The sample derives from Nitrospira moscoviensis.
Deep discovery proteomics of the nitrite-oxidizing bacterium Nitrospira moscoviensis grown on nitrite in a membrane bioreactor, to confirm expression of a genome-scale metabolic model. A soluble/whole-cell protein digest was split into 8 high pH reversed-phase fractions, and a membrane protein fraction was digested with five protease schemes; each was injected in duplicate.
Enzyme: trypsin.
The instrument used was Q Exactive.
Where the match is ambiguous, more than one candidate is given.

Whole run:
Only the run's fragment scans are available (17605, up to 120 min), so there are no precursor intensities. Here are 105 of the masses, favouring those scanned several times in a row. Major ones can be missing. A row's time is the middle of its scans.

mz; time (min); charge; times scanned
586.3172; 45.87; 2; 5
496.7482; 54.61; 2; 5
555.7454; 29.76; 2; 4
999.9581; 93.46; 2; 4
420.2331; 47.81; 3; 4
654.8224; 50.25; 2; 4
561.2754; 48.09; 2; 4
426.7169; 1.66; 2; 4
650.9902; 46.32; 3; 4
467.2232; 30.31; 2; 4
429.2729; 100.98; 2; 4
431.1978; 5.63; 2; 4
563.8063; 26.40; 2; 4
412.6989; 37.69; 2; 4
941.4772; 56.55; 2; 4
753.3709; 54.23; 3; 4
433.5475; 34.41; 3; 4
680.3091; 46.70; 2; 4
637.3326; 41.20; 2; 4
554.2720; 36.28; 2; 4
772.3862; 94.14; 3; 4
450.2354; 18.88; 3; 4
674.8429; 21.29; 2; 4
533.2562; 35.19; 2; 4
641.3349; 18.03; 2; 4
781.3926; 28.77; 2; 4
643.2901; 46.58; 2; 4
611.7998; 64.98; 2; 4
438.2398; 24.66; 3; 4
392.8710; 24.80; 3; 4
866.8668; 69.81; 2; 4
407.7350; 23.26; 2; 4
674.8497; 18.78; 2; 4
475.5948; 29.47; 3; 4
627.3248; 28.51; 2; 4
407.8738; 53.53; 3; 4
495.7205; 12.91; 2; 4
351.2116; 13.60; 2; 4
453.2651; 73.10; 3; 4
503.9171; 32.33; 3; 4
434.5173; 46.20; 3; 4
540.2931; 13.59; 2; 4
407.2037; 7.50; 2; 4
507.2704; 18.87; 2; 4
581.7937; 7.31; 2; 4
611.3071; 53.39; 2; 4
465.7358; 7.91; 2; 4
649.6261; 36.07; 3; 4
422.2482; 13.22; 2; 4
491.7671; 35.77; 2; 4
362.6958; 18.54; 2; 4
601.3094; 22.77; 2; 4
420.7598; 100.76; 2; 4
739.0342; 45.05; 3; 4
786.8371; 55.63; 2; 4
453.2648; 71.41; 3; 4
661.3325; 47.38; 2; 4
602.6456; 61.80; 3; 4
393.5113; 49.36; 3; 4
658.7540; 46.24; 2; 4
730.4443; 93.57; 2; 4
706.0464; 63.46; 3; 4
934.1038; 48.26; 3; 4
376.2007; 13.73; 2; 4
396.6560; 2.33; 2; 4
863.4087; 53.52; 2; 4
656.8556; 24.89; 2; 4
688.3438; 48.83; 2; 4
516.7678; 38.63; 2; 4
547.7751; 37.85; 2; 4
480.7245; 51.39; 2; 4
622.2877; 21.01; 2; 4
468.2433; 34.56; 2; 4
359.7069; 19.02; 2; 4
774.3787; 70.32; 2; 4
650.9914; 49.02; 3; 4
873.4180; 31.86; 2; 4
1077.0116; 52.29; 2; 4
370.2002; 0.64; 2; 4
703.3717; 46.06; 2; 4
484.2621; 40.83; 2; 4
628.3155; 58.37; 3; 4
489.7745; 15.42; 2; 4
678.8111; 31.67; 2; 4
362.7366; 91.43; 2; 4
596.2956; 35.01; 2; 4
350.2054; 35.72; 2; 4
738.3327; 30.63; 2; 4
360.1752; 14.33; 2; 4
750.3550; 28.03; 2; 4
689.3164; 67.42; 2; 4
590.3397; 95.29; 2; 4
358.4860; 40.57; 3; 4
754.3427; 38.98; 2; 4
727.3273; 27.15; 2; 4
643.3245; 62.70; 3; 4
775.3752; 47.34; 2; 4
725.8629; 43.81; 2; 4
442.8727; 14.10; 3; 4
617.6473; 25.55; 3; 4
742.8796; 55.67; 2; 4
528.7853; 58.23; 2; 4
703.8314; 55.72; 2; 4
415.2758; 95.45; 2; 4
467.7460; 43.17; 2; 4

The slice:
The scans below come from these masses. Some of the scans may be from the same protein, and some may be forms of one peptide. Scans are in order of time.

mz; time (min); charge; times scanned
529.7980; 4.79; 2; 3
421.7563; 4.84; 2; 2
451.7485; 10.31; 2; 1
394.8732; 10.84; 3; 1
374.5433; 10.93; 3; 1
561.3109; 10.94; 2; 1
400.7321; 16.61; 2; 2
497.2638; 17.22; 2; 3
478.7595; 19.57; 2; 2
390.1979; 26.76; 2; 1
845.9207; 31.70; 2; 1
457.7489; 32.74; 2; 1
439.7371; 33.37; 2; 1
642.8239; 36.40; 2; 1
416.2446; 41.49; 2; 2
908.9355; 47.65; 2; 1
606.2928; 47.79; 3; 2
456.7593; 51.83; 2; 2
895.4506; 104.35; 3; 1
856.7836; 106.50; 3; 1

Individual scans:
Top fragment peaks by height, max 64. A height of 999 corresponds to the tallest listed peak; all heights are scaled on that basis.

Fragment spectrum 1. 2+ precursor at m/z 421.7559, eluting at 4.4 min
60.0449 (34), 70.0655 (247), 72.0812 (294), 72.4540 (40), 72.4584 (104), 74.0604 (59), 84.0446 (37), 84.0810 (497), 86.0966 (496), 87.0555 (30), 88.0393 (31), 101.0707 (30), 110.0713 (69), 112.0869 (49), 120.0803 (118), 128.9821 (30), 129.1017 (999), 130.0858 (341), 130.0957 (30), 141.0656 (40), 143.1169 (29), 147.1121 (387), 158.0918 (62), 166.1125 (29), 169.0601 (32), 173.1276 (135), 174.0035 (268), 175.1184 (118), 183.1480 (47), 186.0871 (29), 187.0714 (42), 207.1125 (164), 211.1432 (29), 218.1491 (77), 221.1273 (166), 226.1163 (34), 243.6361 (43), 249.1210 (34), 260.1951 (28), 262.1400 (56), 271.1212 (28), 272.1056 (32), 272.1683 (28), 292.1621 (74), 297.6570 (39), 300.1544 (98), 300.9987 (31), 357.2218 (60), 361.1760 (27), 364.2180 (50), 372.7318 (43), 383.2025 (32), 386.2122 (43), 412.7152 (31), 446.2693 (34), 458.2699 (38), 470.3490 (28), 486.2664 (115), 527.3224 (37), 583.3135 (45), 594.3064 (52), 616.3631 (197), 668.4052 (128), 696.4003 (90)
Fragment ions: 147.1121 (y1), 260.1951 (y2), 357.2218 (b3), 486.2664 (b4), 243.6361 (b4 2+), 583.3135 (b5), 292.1621 (b5 2+), 696.4003 (b6), 129.1017 (y1-H2O), 130.0858 (y1-NH3), 74.0604 (a1), 173.1276 (a2), 458.2699 (a4), 668.4052 (a6), 383.2025 (int. REP), 70.0655 (imm(P)), 72.0812 (imm(V)), 84.0446 (imm(E-H2O)), 84.0810 (imm(K-NH3)), 86.0966 (imm(L/I)), 112.0869 (imm(R-NH3))
Best candidate: TVREPLK
Estimated probability: 85%
From: Methylaspartate mutase (NITMOv2_3302, A0A0K2GFF6)

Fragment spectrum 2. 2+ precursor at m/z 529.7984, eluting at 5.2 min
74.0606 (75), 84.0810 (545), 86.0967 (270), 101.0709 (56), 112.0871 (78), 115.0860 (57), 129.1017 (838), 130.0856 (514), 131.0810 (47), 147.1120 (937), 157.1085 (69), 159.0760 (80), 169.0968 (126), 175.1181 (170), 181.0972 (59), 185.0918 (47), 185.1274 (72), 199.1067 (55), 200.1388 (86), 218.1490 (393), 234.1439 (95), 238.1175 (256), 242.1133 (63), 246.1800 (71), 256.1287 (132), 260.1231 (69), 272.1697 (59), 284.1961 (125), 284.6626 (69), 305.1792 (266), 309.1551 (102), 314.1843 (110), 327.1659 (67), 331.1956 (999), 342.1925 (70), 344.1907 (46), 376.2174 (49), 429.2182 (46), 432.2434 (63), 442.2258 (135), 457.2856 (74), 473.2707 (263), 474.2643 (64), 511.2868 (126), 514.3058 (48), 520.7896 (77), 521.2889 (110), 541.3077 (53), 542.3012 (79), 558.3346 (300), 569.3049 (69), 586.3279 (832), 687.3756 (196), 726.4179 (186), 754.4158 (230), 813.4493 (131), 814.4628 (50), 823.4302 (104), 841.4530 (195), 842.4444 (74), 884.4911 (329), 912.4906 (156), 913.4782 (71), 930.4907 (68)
Fragment ions: 147.1120 (y1), 218.1490 (y2), 305.1792 (y3), 376.2174 (y4), 473.2707 (y5), 586.3279 (b5), 342.1925 (b6 2+), 754.4158 (b7), 841.4530 (b8), 912.4906 (b9), 129.1017 (y1-H2O), 130.0856 (y1-NH3), 200.1388 (y2-H2O), 884.4911 (y9-H2O), 569.3049 (b5-NH3), 284.6626 (b5-H2O 2+), 823.4302 (b8-H2O), 558.3346 (a5), 726.4179 (a7), 813.4493 (a8), 520.7896 (parent-H2O 2+), 521.2889 (parent-NH3 2+), 131.0810 (int. AS-CO), 159.0760 (int. AS), 169.0968 (int. PA), 238.1175 (int. PAS-H2O), 256.1287 (int. PAS), 327.1659 (int. PASA), 74.0606 (imm(T)), 84.0810 (imm(K-NH3)), 86.0967 (imm(L/I)), 112.0871 (imm(R-NH3))
Best candidate: RNTTIPASAK
Estimated probability: 99%
From: Chaperone protein DnaK (dnaK, A0A0K2GIK4)

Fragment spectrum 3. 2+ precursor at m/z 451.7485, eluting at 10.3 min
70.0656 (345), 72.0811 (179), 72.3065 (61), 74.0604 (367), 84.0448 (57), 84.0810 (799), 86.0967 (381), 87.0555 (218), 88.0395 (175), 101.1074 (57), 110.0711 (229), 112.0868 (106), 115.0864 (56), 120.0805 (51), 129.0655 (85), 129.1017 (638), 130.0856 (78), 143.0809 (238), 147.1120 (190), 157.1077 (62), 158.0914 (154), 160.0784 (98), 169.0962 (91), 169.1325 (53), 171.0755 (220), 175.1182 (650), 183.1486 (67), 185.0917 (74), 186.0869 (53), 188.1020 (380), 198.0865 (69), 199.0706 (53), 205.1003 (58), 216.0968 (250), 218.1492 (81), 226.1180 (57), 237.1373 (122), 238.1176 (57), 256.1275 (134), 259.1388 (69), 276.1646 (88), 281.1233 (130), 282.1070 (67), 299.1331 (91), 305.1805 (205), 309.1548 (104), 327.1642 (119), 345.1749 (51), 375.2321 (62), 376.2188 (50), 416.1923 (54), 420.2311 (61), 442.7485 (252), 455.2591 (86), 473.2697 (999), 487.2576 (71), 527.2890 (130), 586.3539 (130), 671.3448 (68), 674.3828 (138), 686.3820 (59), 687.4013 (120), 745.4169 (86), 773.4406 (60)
Compared with scan 2, this peptide measures about 156.10 Da lighter. Shared peaks include scan 2's y1, y2, y3, y4 and y5.
Fragment ions: 147.1120 (y1), 218.1492 (y2), 305.1805 (y3), 376.2188 (y4), 473.2697 (y5), 237.1373 (y5 2+), 586.3539 (y6), 687.4013 (y7), 216.0968 (b2), 129.1017 (y1-H2O), 130.0856 (y1-NH3), 455.2591 (y5-H2O), 198.0865 (b2-H2O), 199.0706 (b2-NH3), 299.1331 (b3-H2O), 87.0555 (a1), 188.1020 (a2), 442.7485 (parent-H2O 2+), 169.0962 (int. PA), 238.1176 (int. PAS-H2O), 256.1275 (int. PAS), 327.1642 (int. PASA), 70.0656 (imm(P)), 74.0604 (imm(T)), 84.0810 (imm(K-NH3)), 86.0967 (imm(L/I)), 101.1074 (imm(K))
Best candidate: NTTIPASAK
Estimated probability: 99%
From: Chaperone protein DnaK (dnaK, A0A0K2GIK4)

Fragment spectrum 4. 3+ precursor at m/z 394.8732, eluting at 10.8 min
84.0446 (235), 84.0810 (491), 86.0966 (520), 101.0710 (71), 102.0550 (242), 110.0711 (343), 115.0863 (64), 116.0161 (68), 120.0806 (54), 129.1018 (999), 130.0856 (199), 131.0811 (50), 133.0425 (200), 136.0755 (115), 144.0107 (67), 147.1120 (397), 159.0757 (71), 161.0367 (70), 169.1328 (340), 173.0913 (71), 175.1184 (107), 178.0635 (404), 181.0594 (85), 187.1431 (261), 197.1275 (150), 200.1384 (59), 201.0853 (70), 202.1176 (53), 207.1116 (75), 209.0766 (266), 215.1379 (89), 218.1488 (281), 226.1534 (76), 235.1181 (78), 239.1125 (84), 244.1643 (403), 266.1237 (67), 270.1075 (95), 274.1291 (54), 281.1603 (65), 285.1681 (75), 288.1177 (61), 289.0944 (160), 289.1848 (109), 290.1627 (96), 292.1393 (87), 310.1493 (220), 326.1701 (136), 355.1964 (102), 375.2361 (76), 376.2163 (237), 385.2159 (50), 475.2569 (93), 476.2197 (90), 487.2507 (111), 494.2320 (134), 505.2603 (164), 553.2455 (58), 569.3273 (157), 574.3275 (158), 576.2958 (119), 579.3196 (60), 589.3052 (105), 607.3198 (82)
Fragment ions: 147.1120 (y1), 218.1488 (y2), 289.1848 (y3), 376.2163 (y4), 505.2603 (y5), 576.2958 (y6), 173.0913 (b2), 310.1493 (b3), 494.2320 (b5), 607.3198 (b6), 129.1018 (y1-H2O), 130.0856 (y1-NH3), 200.1384 (y2-H2O), 487.2507 (y5-H2O), 292.1393 (b3-H2O), 476.2197 (b5-H2O), 589.3052 (b6-H2O), 579.3196 (a6), 270.1075 (int. AES-H2O), 288.1177 (int. AES), 84.0446 (imm(E-H2O)), 84.0810 (imm(K-NH3)), 86.0966 (imm(L/I)), 102.0550 (imm(E)), 110.0711 (imm(H))
Best candidate: ATHPSLAESAAK
Estimated probability: 99%
From: Putative Helicase (C-terminal) (NITMOv2_2415, A0A0K2GCZ6)

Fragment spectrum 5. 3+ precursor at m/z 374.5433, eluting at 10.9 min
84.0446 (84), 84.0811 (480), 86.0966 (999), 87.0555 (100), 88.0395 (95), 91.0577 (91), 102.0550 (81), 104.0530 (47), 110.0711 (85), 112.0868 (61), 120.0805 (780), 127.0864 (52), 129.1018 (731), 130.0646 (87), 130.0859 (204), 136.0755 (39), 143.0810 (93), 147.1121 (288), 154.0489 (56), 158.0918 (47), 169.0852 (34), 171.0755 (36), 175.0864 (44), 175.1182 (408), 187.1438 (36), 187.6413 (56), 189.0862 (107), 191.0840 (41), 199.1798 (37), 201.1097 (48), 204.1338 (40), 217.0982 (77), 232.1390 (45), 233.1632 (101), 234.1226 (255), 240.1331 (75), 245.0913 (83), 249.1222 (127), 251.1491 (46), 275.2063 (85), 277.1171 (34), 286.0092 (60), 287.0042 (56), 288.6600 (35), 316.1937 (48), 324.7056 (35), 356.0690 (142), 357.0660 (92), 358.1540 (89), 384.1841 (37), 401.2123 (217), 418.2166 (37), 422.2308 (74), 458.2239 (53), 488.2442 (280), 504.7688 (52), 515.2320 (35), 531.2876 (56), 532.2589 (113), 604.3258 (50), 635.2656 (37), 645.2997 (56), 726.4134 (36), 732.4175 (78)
Fragment ions: 147.1121 (y1), 275.2063 (y2), 187.6413 (y3 2+), 604.3258 (y5), 732.4175 (y6), 504.7688 (y8 2+), 129.1018 (y1-H2O), 130.0859 (y1-NH3), 422.2308 (y7-H2O 2+), 233.1632 (a2), 458.2239 (int. KDDV), 84.0446 (imm(E-H2O)), 84.0811 (imm(K-NH3)), 86.0966 (imm(L/I)), 88.0395 (imm(D)), 102.0550 (imm(E)), 120.0805 (imm(F))
Best candidate: LFEKDDVKK
Estimated probability: 99%
From: Uncharacterized protein (NITMOv2_1100, A0A0K2G985)

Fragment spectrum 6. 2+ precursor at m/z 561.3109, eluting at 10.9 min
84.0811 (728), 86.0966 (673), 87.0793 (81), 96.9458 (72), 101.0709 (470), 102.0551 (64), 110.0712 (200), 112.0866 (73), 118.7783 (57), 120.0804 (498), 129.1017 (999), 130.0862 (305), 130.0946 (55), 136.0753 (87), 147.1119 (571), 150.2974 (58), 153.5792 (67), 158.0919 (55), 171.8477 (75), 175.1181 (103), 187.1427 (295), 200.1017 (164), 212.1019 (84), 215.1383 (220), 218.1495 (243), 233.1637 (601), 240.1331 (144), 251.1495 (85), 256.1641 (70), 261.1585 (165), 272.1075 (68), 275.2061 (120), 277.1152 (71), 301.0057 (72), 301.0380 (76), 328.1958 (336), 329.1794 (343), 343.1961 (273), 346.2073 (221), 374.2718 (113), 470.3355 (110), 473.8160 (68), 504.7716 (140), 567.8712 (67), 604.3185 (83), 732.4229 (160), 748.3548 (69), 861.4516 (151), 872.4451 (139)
The same neutral mass as scan 5, at another charge and at about the same time. Recurring here: that scan's y1, y2, y5, y6 and y8 2+.
Fragment ions: 147.1119 (y1), 275.2061 (y2), 374.2718 (y3), 604.3185 (y5), 732.4229 (y6), 861.4516 (y7), 504.7716 (y8 2+), 261.1585 (b2), 748.3548 (b6), 129.1017 (y1-H2O), 130.0862 (y1-NH3), 233.1637 (a2), 343.1961 (int. DVK), 84.0811 (imm(K-NH3)), 86.0966 (imm(L/I)), 102.0551 (imm(E)), 120.0804 (imm(F))
Best candidate: LFEKDDVKK
Estimated probability: 99%
From: Uncharacterized protein (NITMOv2_1100, A0A0K2G985)

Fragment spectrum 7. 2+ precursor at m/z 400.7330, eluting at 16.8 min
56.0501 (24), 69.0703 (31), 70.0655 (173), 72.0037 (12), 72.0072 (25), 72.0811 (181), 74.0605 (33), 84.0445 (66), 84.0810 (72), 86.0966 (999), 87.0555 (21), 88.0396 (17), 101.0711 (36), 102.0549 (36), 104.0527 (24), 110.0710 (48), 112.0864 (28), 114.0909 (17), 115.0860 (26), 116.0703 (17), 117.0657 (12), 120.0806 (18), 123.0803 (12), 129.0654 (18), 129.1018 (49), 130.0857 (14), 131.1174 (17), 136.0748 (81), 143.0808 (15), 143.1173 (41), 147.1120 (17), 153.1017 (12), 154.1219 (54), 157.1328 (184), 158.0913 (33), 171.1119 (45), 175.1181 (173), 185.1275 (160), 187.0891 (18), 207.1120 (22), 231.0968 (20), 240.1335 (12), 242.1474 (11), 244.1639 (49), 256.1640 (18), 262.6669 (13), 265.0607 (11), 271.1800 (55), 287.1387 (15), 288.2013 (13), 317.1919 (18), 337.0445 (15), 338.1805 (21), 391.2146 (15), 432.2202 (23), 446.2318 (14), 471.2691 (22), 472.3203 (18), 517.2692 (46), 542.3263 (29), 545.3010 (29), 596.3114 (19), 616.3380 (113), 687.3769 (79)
Fragment ions: 175.1181 (y1), 317.1919 (y3), 446.2318 (y4), 517.2692 (y5), 616.3380 (y6), 687.3769 (y7), 185.1275 (b2), 158.0913 (y1-NH3), 157.1328 (a2), 115.0860 (int. AA-CO), 143.0808 (int. AA), 143.1173 (int. AV-CO), 171.1119 (int. AV), 242.1474 (int. AVA), 72.0811 (imm(V)), 84.0445 (imm(E-H2O)), 86.0966 (imm(L/I)), 102.0549 (imm(E)), 112.0864 (imm(R-NH3))
Best candidate: LAVAEAAR
Estimated probability: 75%
Runners-up: IAALQER (confidence 25%)
From: Phosphoribosylformylglycinamidine synthase subunit PurL (purL, A0A0K2G9U4), if the peptide is right

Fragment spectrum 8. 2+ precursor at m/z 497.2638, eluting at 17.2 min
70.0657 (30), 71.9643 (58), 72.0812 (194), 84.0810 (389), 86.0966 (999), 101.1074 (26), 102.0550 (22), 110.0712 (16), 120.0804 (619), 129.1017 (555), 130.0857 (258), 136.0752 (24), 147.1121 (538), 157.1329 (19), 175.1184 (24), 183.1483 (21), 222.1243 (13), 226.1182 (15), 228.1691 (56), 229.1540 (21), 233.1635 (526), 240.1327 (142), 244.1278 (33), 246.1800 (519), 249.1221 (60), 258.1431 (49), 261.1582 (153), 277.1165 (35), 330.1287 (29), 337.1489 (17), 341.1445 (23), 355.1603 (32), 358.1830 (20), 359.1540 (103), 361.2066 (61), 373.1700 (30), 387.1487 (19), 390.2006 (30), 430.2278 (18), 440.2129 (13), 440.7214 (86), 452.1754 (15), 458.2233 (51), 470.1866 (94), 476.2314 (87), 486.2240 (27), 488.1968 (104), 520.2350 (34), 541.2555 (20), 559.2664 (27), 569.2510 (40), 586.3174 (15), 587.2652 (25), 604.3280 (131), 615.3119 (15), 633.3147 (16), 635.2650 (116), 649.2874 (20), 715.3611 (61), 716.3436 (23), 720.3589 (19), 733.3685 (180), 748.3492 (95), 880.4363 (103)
Compared with scan 6, this peptide measures about 128.09 Da lighter. The peaks in common include scan 6's b2, b6 and y1. Shifted by that mass, divided by the ion's charge: scan 6's y3 to 246.1800 (y2 here), y5 to 476.2314 (y4 here), y6 to 604.3280 (y5 here), y7 to 733.3685 (y6 here), y8 2+ to 440.7214 (y7 2+ here).
Fragment ions: 147.1121 (y1), 246.1800 (y2), 361.2066 (y3), 476.2314 (y4), 604.3280 (y5), 733.3685 (y6), 880.4363 (y7), 440.7214 (y7 2+), 261.1582 (b2), 390.2006 (b3), 633.3147 (b5), 748.3492 (b6), 129.1017 (y1-H2O), 130.0857 (y1-NH3), 228.1691 (y2-H2O), 229.1540 (y2-NH3), 458.2233 (y4-H2O), 586.3174 (y5-H2O), 715.3611 (y6-H2O), 716.3436 (y6-NH3), 358.1830 (y6-H2O 2+), 615.3119 (b5-H2O), 233.1635 (a2), 240.1327 (int. EK-H2O), 244.1278 (int. KD), 249.1221 (int. FE-CO), 258.1431 (int. EK), 277.1165 (int. FE), 330.1287 (int. DDV), 355.1603 (int. EKD-H2O), 359.1540 (int. KDD), 373.1700 (int. EKD), 488.1968 (int. EKDD), 520.2350 (int. FEKD), 72.0812 (imm(V)), 84.0810 (imm(K-NH3)), 86.0966 (imm(L/I)), 101.1074 (imm(K)), 102.0550 (imm(E)), 120.0804 (imm(F))
Best candidate: LFEKDDVK
Estimated probability: 99%
From: Uncharacterized protein (NITMOv2_1100, A0A0K2G985)

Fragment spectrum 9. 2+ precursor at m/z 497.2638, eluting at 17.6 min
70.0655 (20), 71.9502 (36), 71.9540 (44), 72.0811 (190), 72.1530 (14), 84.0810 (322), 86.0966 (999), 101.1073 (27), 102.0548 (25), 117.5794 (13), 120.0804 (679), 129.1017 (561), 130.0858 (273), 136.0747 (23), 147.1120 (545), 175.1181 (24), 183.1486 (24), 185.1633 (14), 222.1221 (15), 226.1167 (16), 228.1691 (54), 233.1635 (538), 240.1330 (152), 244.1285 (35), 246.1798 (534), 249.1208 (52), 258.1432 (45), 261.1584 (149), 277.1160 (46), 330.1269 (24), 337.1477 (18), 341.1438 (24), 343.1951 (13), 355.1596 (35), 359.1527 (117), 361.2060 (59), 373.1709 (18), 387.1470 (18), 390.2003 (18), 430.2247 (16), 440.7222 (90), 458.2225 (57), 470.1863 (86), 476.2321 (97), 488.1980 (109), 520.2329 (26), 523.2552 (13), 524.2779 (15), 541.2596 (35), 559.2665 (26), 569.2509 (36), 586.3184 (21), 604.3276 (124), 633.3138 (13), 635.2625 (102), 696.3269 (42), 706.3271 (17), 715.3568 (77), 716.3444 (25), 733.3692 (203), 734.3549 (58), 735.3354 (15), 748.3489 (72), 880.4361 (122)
The same precursor as scan 8 and at about the same time. The peaks in common include scan 8's y1, y2, y3, y4, y5, y6, y7 and y7 2+.
Fragment ions: 147.1120 (y1), 246.1798 (y2), 361.2060 (y3), 476.2321 (y4), 604.3276 (y5), 733.3692 (y6), 880.4361 (y7), 440.7222 (y7 2+), 261.1584 (b2), 390.2003 (b3), 748.3489 (b6), 129.1017 (y1-H2O), 130.0858 (y1-NH3), 228.1691 (y2-H2O), 343.1951 (y3-H2O), 458.2225 (y4-H2O), 586.3184 (y5-H2O), 715.3568 (y6-H2O), 716.3444 (y6-NH3), 233.1635 (a2), 240.1330 (int. EK-H2O), 244.1285 (int. KD), 249.1208 (int. FE-CO), 258.1432 (int. EK), 277.1160 (int. FE), 330.1269 (int. DDV), 355.1596 (int. EKD-H2O), 359.1527 (int. KDD), 373.1709 (int. EKD), 488.1980 (int. EKDD), 72.0811 (imm(V)), 84.0810 (imm(K-NH3)), 86.0966 (imm(L/I)), 101.1073 (imm(K)), 102.0548 (imm(E)), 120.0804 (imm(F))
Best candidate: LFEKDDVK
Estimated probability: 99%
From: Uncharacterized protein (NITMOv2_1100, A0A0K2G985)

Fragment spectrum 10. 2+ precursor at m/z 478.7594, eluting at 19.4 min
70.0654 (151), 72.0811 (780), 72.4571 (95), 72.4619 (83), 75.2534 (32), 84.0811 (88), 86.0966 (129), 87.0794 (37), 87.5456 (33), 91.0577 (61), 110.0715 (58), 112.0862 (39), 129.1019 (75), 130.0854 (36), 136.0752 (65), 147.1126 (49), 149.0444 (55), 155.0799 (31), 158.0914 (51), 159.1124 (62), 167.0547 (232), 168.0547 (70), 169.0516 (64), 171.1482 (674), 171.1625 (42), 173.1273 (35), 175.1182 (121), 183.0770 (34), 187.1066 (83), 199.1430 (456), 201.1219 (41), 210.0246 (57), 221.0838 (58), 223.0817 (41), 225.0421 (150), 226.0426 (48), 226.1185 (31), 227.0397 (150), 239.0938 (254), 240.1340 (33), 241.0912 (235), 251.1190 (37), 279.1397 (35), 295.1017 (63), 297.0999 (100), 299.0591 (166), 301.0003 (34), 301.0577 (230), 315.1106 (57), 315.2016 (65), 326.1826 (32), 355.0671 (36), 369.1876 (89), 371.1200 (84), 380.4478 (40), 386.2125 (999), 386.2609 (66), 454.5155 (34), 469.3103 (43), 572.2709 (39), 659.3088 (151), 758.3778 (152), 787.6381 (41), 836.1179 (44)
Fragment ions: 175.1182 (y1), 386.2125 (y4), 572.2709 (y6), 659.3088 (y7), 758.3778 (y8), 199.1430 (b2), 158.0914 (y1-NH3), 369.1876 (y4-NH3), 171.1482 (a2), 155.0799 (int. PG), 159.1124 (int. VS-CO), 187.1066 (int. VS), 70.0654 (imm(P)), 72.0811 (imm(V)), 112.0862 (imm(R-NH3))
Best candidate: VVVSADPGGR
Estimated probability: 99%
From: Phosphoribosylformylglycinamidine synthase subunit PurL (purL, A0A0K2G9U4)

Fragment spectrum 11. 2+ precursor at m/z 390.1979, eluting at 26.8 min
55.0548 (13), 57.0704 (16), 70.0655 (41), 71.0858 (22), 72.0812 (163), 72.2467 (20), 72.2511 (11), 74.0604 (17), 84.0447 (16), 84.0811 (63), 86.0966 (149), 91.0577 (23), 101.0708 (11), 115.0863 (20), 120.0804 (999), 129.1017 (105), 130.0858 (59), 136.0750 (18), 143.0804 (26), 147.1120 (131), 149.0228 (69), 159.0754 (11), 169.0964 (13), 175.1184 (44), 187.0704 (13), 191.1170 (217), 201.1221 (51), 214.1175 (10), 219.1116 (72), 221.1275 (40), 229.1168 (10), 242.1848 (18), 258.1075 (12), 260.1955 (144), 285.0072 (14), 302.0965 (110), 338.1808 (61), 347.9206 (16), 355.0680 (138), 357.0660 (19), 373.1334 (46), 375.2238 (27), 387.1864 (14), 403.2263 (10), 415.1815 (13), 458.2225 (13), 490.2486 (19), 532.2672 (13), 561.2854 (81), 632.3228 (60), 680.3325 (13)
Fragment ions: 147.1120 (y1), 260.1955 (y2), 375.2238 (y3), 490.2486 (y4), 561.2854 (y5), 632.3228 (y6), 219.1116 (b2), 129.1017 (y1-H2O), 130.0858 (y1-NH3), 242.1848 (y2-H2O), 191.1170 (a2), 115.0863 (int. AA-CO), 143.0804 (int. AA), 159.0754 (int. AD-CO), 187.0704 (int. AD), 201.1221 (int. DL-CO), 229.1168 (int. DL), 258.1075 (int. AAD), 302.0965 (int. ADD), 373.1334 (int. AADD), 415.1815 (int. ADDL), 84.0811 (imm(K-NH3)), 86.0966 (imm(L/I)), 120.0804 (imm(F))
Best candidate: FAADDLK
Estimated probability: 99%
From: Chaperone protein DnaK (dnaK, A0A0K2GIK4)

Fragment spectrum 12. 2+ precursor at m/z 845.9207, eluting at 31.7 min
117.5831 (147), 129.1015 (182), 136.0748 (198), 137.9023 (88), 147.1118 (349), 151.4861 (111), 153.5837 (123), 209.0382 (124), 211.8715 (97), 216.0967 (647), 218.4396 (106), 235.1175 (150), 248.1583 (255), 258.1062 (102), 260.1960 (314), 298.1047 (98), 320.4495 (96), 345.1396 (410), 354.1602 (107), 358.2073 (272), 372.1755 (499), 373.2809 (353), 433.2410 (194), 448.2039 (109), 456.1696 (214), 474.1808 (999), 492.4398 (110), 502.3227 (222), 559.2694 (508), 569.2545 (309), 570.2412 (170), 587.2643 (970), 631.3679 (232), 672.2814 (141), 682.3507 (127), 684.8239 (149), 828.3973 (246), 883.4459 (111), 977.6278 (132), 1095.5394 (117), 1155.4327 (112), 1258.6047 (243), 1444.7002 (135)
Fragment ions: 147.1118 (y1), 248.1583 (y2), 433.2410 (y4), 672.2814 (b6), 1095.5394 (b10), 1258.6047 (b11), 129.1015 (y1-H2O), 358.2073 (y3-H2O), 298.1047 (b3-H2O), 136.0748 (imm(Y))
Best candidate: EADEARPINVYGQTK
Estimated probability: 90%
From: dTDP-4-dehydrorhamnose reductase (NITMOv2_4840, A0A0K2GJS6)

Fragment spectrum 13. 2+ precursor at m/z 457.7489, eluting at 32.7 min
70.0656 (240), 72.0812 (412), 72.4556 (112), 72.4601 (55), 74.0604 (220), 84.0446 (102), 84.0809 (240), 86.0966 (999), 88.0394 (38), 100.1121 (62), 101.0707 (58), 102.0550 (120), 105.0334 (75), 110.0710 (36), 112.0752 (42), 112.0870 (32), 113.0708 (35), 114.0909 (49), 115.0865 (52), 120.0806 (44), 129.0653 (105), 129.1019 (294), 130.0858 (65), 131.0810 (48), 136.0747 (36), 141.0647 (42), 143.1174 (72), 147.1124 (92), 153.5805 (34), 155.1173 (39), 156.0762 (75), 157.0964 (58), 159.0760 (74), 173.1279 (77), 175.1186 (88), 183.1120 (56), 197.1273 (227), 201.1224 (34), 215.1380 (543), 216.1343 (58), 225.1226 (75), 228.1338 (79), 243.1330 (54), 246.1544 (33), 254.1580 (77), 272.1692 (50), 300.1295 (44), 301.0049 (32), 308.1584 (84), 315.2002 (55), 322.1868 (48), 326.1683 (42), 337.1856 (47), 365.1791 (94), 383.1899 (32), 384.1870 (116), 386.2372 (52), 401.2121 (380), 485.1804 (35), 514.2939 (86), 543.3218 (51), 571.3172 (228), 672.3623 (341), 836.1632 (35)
Fragment ions: 401.2121 (y3), 571.3172 (y5), 672.3623 (y6), 243.1330 (b2), 384.1870 (y3-NH3), 225.1226 (b2-H2O), 326.1683 (b3-H2O), 383.1899 (b4-H2O), 102.0550 (a1), 215.1380 (a2), 131.0810 (int. TG-CO), 141.0647 (int. TG-H2O), 159.0760 (int. TG), 254.1580 (int. PR), 70.0656 (imm(P)), 74.0604 (imm(T)), 84.0446 (imm(E-H2O)), 86.0966 (imm(L/I)), 112.0870 (imm(R-NH3))
Best candidate: EITGLPRE
Estimated probability: 90%
From: YCII-related domain-containing protein (NITMOv2_0452, A0A0K2G7F5)

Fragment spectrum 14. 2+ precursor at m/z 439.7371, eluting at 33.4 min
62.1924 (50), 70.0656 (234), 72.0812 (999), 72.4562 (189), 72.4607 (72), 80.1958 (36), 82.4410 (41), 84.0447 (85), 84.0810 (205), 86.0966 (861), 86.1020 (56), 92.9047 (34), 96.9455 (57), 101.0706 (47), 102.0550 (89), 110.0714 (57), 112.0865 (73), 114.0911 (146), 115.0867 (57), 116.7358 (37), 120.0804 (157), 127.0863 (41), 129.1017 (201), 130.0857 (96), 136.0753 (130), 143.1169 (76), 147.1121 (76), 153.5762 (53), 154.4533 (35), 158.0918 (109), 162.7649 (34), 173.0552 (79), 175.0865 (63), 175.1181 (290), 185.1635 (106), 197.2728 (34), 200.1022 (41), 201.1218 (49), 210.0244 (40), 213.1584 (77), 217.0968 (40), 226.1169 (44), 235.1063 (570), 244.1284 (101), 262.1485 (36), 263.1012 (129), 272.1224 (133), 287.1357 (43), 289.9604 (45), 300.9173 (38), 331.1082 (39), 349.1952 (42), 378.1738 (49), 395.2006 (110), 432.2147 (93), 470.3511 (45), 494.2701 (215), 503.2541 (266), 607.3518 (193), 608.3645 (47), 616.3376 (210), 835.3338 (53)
Fragment ions: 175.1181 (y1), 395.2006 (y3), 494.2701 (y4), 607.3518 (y5), 173.0552 (b2), 272.1224 (b3), 158.0918 (y1-NH3), 378.1738 (y3-NH3), 244.1284 (a3), 185.1635 (int. VI-CO), 213.1584 (int. VI), 72.0812 (imm(V)), 86.0966 (imm(L/I)), 112.0865 (imm(R-NH3)), 136.0753 (imm(Y))
Best candidate: DGVIVYGR
Estimated probability: 98%
From: Putative Blue copper protein (Modular protein) (NITMOv2_3829, A0A0K2GGX5)

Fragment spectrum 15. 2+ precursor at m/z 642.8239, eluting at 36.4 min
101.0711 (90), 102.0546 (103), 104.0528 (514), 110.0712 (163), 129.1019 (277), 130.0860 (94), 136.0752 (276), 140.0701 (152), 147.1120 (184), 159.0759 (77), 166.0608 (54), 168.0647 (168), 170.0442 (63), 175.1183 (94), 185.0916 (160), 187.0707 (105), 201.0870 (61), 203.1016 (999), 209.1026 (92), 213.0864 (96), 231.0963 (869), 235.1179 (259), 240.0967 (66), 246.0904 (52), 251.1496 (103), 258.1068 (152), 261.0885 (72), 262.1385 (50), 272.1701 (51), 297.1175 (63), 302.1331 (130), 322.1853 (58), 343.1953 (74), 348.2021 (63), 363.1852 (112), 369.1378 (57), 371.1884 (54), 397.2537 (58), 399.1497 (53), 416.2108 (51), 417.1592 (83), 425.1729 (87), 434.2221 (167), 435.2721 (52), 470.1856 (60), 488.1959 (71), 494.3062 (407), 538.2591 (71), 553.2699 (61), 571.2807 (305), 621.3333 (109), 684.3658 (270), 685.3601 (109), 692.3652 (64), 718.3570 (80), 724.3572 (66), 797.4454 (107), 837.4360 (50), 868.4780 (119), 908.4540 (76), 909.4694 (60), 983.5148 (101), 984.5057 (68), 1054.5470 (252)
Fragment ions: 147.1120 (y1), 262.1385 (y2), 363.1852 (y3), 434.2221 (y4), 571.2807 (y5), 684.3658 (y6), 797.4454 (y7), 868.4780 (y8), 983.5148 (y9), 1054.5470 (y10), 231.0963 (b2), 302.1331 (b3), 417.1592 (b4), 488.1959 (b5), 129.1019 (y1-H2O), 130.0860 (y1-NH3), 416.2108 (y4-H2O), 553.2699 (y5-H2O), 213.0864 (b2-H2O), 399.1497 (b4-H2O), 470.1856 (b5-H2O), 203.1016 (a2), 159.0759 (int. AD-CO), 187.0707 (int. AD), 201.0870 (int. EA), 209.1026 (int. HA), 251.1496 (int. LH), 258.1068 (int. ADA), 322.1853 (int. LHA), 371.1884 (int. ADAI), 425.1729 (int. HATD), 435.2721 (int. AILH), 102.0546 (imm(E)), 110.0712 (imm(H))
Best candidate: TEADAILHATDK
Estimated probability: 99%
From: Chaperone protein DnaK (dnaK, A0A0K2GIK4)
Likely co-fragmented peptide: GGMEALDDPHIK, charge 2, m/z 641.81; its peaks: 246.0904 (b3), 397.2537 (y3), 494.3062 (y4), 724.3572 (y6), 837.4360 (y7)

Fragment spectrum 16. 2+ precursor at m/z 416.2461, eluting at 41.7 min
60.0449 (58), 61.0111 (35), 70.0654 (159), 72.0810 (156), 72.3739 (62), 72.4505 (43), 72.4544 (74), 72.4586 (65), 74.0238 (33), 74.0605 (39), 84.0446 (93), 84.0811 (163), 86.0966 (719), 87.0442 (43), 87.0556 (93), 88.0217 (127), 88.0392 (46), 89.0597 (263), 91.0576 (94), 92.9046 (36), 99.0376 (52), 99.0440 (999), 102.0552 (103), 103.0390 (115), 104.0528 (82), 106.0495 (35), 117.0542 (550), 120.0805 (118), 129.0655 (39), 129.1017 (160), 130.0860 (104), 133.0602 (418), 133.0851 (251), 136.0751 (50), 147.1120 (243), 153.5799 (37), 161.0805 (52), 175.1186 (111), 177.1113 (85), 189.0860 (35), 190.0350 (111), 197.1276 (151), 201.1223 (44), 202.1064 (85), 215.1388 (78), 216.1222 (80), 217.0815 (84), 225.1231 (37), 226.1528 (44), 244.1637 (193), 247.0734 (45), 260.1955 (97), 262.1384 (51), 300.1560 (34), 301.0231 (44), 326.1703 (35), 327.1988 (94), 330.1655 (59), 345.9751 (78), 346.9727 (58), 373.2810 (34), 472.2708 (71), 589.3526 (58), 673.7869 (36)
Fragment ions: none
Best candidate: no reliable match

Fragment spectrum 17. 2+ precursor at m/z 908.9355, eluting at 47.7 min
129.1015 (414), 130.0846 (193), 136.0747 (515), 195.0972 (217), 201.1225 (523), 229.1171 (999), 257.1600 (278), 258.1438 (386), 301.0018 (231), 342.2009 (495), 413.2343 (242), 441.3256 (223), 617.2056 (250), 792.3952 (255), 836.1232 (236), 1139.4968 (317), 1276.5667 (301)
Fragment ions: 1276.5667 (y10), 229.1171 (b2), 342.2009 (b3), 413.2343 (b4), 792.3952 (b7), 129.1015 (y1-H2O), 130.0846 (y1-NH3), 257.1600 (y2-H2O), 258.1438 (y2-NH3), 201.1225 (a2), 136.0747 (imm(Y))
Best candidate: DLIAQHNLTDEEYQK
Estimated probability: 90%
From: Phosphoribosylformylglycinamidine synthase subunit PurL (purL, A0A0K2G9U4)

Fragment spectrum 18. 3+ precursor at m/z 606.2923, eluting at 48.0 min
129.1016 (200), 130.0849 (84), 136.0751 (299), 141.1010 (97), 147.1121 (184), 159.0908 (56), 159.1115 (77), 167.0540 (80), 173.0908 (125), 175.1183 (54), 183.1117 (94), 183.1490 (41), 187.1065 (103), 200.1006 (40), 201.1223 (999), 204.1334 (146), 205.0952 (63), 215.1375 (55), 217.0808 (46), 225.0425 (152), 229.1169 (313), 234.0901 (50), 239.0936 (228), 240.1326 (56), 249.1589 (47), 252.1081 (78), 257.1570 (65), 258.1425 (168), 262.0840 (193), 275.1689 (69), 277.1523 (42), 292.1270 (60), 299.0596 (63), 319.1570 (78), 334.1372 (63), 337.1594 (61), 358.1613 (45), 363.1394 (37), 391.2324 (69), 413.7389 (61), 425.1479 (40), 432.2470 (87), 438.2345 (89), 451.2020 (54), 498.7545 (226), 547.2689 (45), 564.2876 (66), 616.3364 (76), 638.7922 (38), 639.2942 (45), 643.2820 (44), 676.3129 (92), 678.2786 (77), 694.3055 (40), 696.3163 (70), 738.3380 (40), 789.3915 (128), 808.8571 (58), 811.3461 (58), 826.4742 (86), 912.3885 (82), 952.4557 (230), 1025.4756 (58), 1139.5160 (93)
Fragment ions: 147.1121 (y1), 275.1689 (y2), 438.2345 (y3), 696.3163 (y5), 811.3461 (y6), 912.3885 (y7), 1025.4756 (y8), 1139.5160 (y9), 638.7922 (y10 2+), 738.3380 (y12 2+), 229.1169 (b2), 129.1016 (y1-H2O), 130.0849 (y1-NH3), 258.1425 (y2-NH3), 694.3055 (y11-NH3 2+), 201.1223 (a2), 337.1594 (int. AQH), 451.2020 (int. AQHN), 136.0751 (imm(Y)), 639.2942 (y10 2+ iso1)
Best candidate: DLIAQHNLTDEEYQK
Estimated probability: 99%
From: Phosphoribosylformylglycinamidine synthase subunit PurL (purL, A0A0K2G9U4)

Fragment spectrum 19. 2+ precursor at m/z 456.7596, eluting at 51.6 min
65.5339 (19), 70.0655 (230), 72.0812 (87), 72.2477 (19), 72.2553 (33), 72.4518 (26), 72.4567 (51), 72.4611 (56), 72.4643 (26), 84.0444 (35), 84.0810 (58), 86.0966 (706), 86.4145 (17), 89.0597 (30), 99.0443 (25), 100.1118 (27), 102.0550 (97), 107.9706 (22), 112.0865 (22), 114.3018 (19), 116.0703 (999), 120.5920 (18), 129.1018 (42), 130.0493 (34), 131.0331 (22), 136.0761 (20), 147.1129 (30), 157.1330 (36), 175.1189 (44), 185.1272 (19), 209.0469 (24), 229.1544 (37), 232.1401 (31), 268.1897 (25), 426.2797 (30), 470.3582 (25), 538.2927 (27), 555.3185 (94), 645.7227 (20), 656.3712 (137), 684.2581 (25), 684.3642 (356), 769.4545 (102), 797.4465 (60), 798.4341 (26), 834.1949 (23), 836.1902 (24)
Fragment ions: 116.0703 (y1), 229.1544 (y2), 426.2797 (b4), 555.3185 (b5), 684.3642 (b6), 797.4465 (b7), 538.2927 (b5-NH3), 656.3712 (a6), 769.4545 (a7), 70.0655 (imm(P)), 72.0812 (imm(V)), 84.0444 (imm(E-H2O)), 86.0966 (imm(L/I)), 102.0550 (imm(E)), 112.0865 (imm(R-NH3))
Best candidate: RGVLEELP
Estimated probability: 95%
From: Putative Helicase (C-terminal) (NITMOv2_2415, A0A0K2GCZ6)

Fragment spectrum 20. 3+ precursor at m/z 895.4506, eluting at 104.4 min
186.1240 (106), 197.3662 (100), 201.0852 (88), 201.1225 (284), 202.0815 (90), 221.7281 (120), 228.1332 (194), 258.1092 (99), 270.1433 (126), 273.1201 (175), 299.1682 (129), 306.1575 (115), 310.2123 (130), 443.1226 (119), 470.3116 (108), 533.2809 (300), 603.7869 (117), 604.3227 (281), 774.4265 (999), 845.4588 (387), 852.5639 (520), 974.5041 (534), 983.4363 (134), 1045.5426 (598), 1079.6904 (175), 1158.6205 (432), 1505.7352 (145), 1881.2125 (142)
Fragment ions: 306.1575 (y2), 533.2809 (y4), 604.3227 (y5), 774.4265 (y7), 845.4588 (y8), 974.5041 (y9), 1045.5426 (y10), 1158.6205 (y11), 201.1225 (b2), 270.1433 (b3-H2O), 201.0852 (int. AE), 202.0815 (int. SN), 228.1332 (int. NI), 258.1092 (int. EAG), 299.1682 (int. LAN)
Best candidate: TVSAN(+0.98)LGMSYSISNVLAEAGLANIMR as its M+1 isotope
Estimated probability: 45%
Runners-up: TVSANLGMSYSISN(+0.98)VLAEAGLANIMR as its M+1 isotope (confidence 40%); TVSANLGMSYSISNVLAEAGLANIMR as its M+2 isotope (confidence 5%)
From: Methylaspartate mutase (NITMOv2_3302, A0A0K2GFF6)

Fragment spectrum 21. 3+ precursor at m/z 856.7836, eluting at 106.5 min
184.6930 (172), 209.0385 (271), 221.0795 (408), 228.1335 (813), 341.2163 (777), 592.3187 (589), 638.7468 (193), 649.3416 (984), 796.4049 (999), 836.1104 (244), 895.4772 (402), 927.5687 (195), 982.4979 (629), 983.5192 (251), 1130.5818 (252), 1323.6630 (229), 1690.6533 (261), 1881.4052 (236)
Fragment ions: 592.3187 (y5), 649.3416 (y6), 796.4049 (y7), 895.4772 (y8), 982.4979 (y9), 228.1335 (b2), 341.2163 (b3), 1323.6630 (b14-NH3)
Best candidate: LNLIGVDIGGATTDVFSVFGGVFNR
Estimated probability: 90%
From: Methylaspartate mutase (NITMOv2_3302, A0A0K2GFF6)

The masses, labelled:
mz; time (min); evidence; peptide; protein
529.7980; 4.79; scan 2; RNTTIPASAK; dnaK
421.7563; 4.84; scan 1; TVREPLK; Methylaspartate mutase (A0A0K2GFF6)
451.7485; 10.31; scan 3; NTTIPASAK; dnaK
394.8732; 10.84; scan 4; ATHPSLAESAAK; Putative Helicase (C-terminal) (A0A0K2GCZ6)
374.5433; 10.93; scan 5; LFEKDDVKK; Uncharacterized protein (A0A0K2G985)
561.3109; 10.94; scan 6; LFEKDDVKK; Uncharacterized protein (A0A0K2G985)
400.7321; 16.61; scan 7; LAVAEAAR (uncertain); purL, if the peptide is right
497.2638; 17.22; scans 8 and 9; LFEKDDVK; Uncharacterized protein (A0A0K2G985)
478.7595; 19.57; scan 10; VVVSADPGGR; purL
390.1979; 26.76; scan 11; FAADDLK; dnaK
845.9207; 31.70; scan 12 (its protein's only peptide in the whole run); EADEARPINVYGQTK; dTDP-4-dehydrorhamnose reductase (A0A0K2GJS6) (rests on one peptide)
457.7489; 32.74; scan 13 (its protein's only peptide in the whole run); EITGLPRE; YCII-related domain-containing protein (A0A0K2G7F5) (rests on one peptide)
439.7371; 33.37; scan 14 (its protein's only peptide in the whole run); DGVIVYGR; Putative Blue copper protein (Modular protein) (A0A0K2GGX5) (rests on one peptide)
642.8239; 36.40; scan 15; TEADAILHATDK; dnaK
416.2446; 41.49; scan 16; no label; -
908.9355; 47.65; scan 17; DLIAQHNLTDEEYQK; purL
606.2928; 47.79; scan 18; DLIAQHNLTDEEYQK; purL
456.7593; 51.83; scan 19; RGVLEELP; Putative Helicase (C-terminal) (A0A0K2GCZ6)
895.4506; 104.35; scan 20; TVSAN(+0.98)LGMSYSISNVLAEAGLANIMR as its M+1 isotope (uncertain); Methylaspartate mutase (A0A0K2GFF6)
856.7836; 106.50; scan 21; LNLIGVDIGGATTDVFSVFGGVFNR; Methylaspartate mutase (A0A0K2GFF6)

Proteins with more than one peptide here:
- Scans 1, 20 and 21: 3 peptides of Methylaspartate mutase (NITMOv2_3302, A0A0K2GFF6). These scans cover residues 294-344 and 526-532 of its 615 residues.
- Scans 2, 3, 11 and 15: 4 peptides of Chaperone protein DnaK (dnaK, A0A0K2GIK4). These scans cover residues 401-410, 508-514 and 523-534 of its 606 residues.
- Scans 4 and 19: 2 peptides of Putative Helicase (C-terminal) (NITMOv2_2415, A0A0K2GCZ6). These scans cover residues 594-605 and 612-619 of its 619 residues.
- Scans 5, 6, 8 and 9: 2 peptides of Uncharacterized protein (NITMOv2_1100, A0A0K2G985). These scans cover residues 32-40 of its 58 residues.
- Scans 10, 17 and 18: 2 peptides of Phosphoribosylformylglycinamidine synthase subunit PurL (purL, A0A0K2G9U4). These scans cover residues 6-20 and 674-683 of its 743 residues. Scan 7 may belong here too.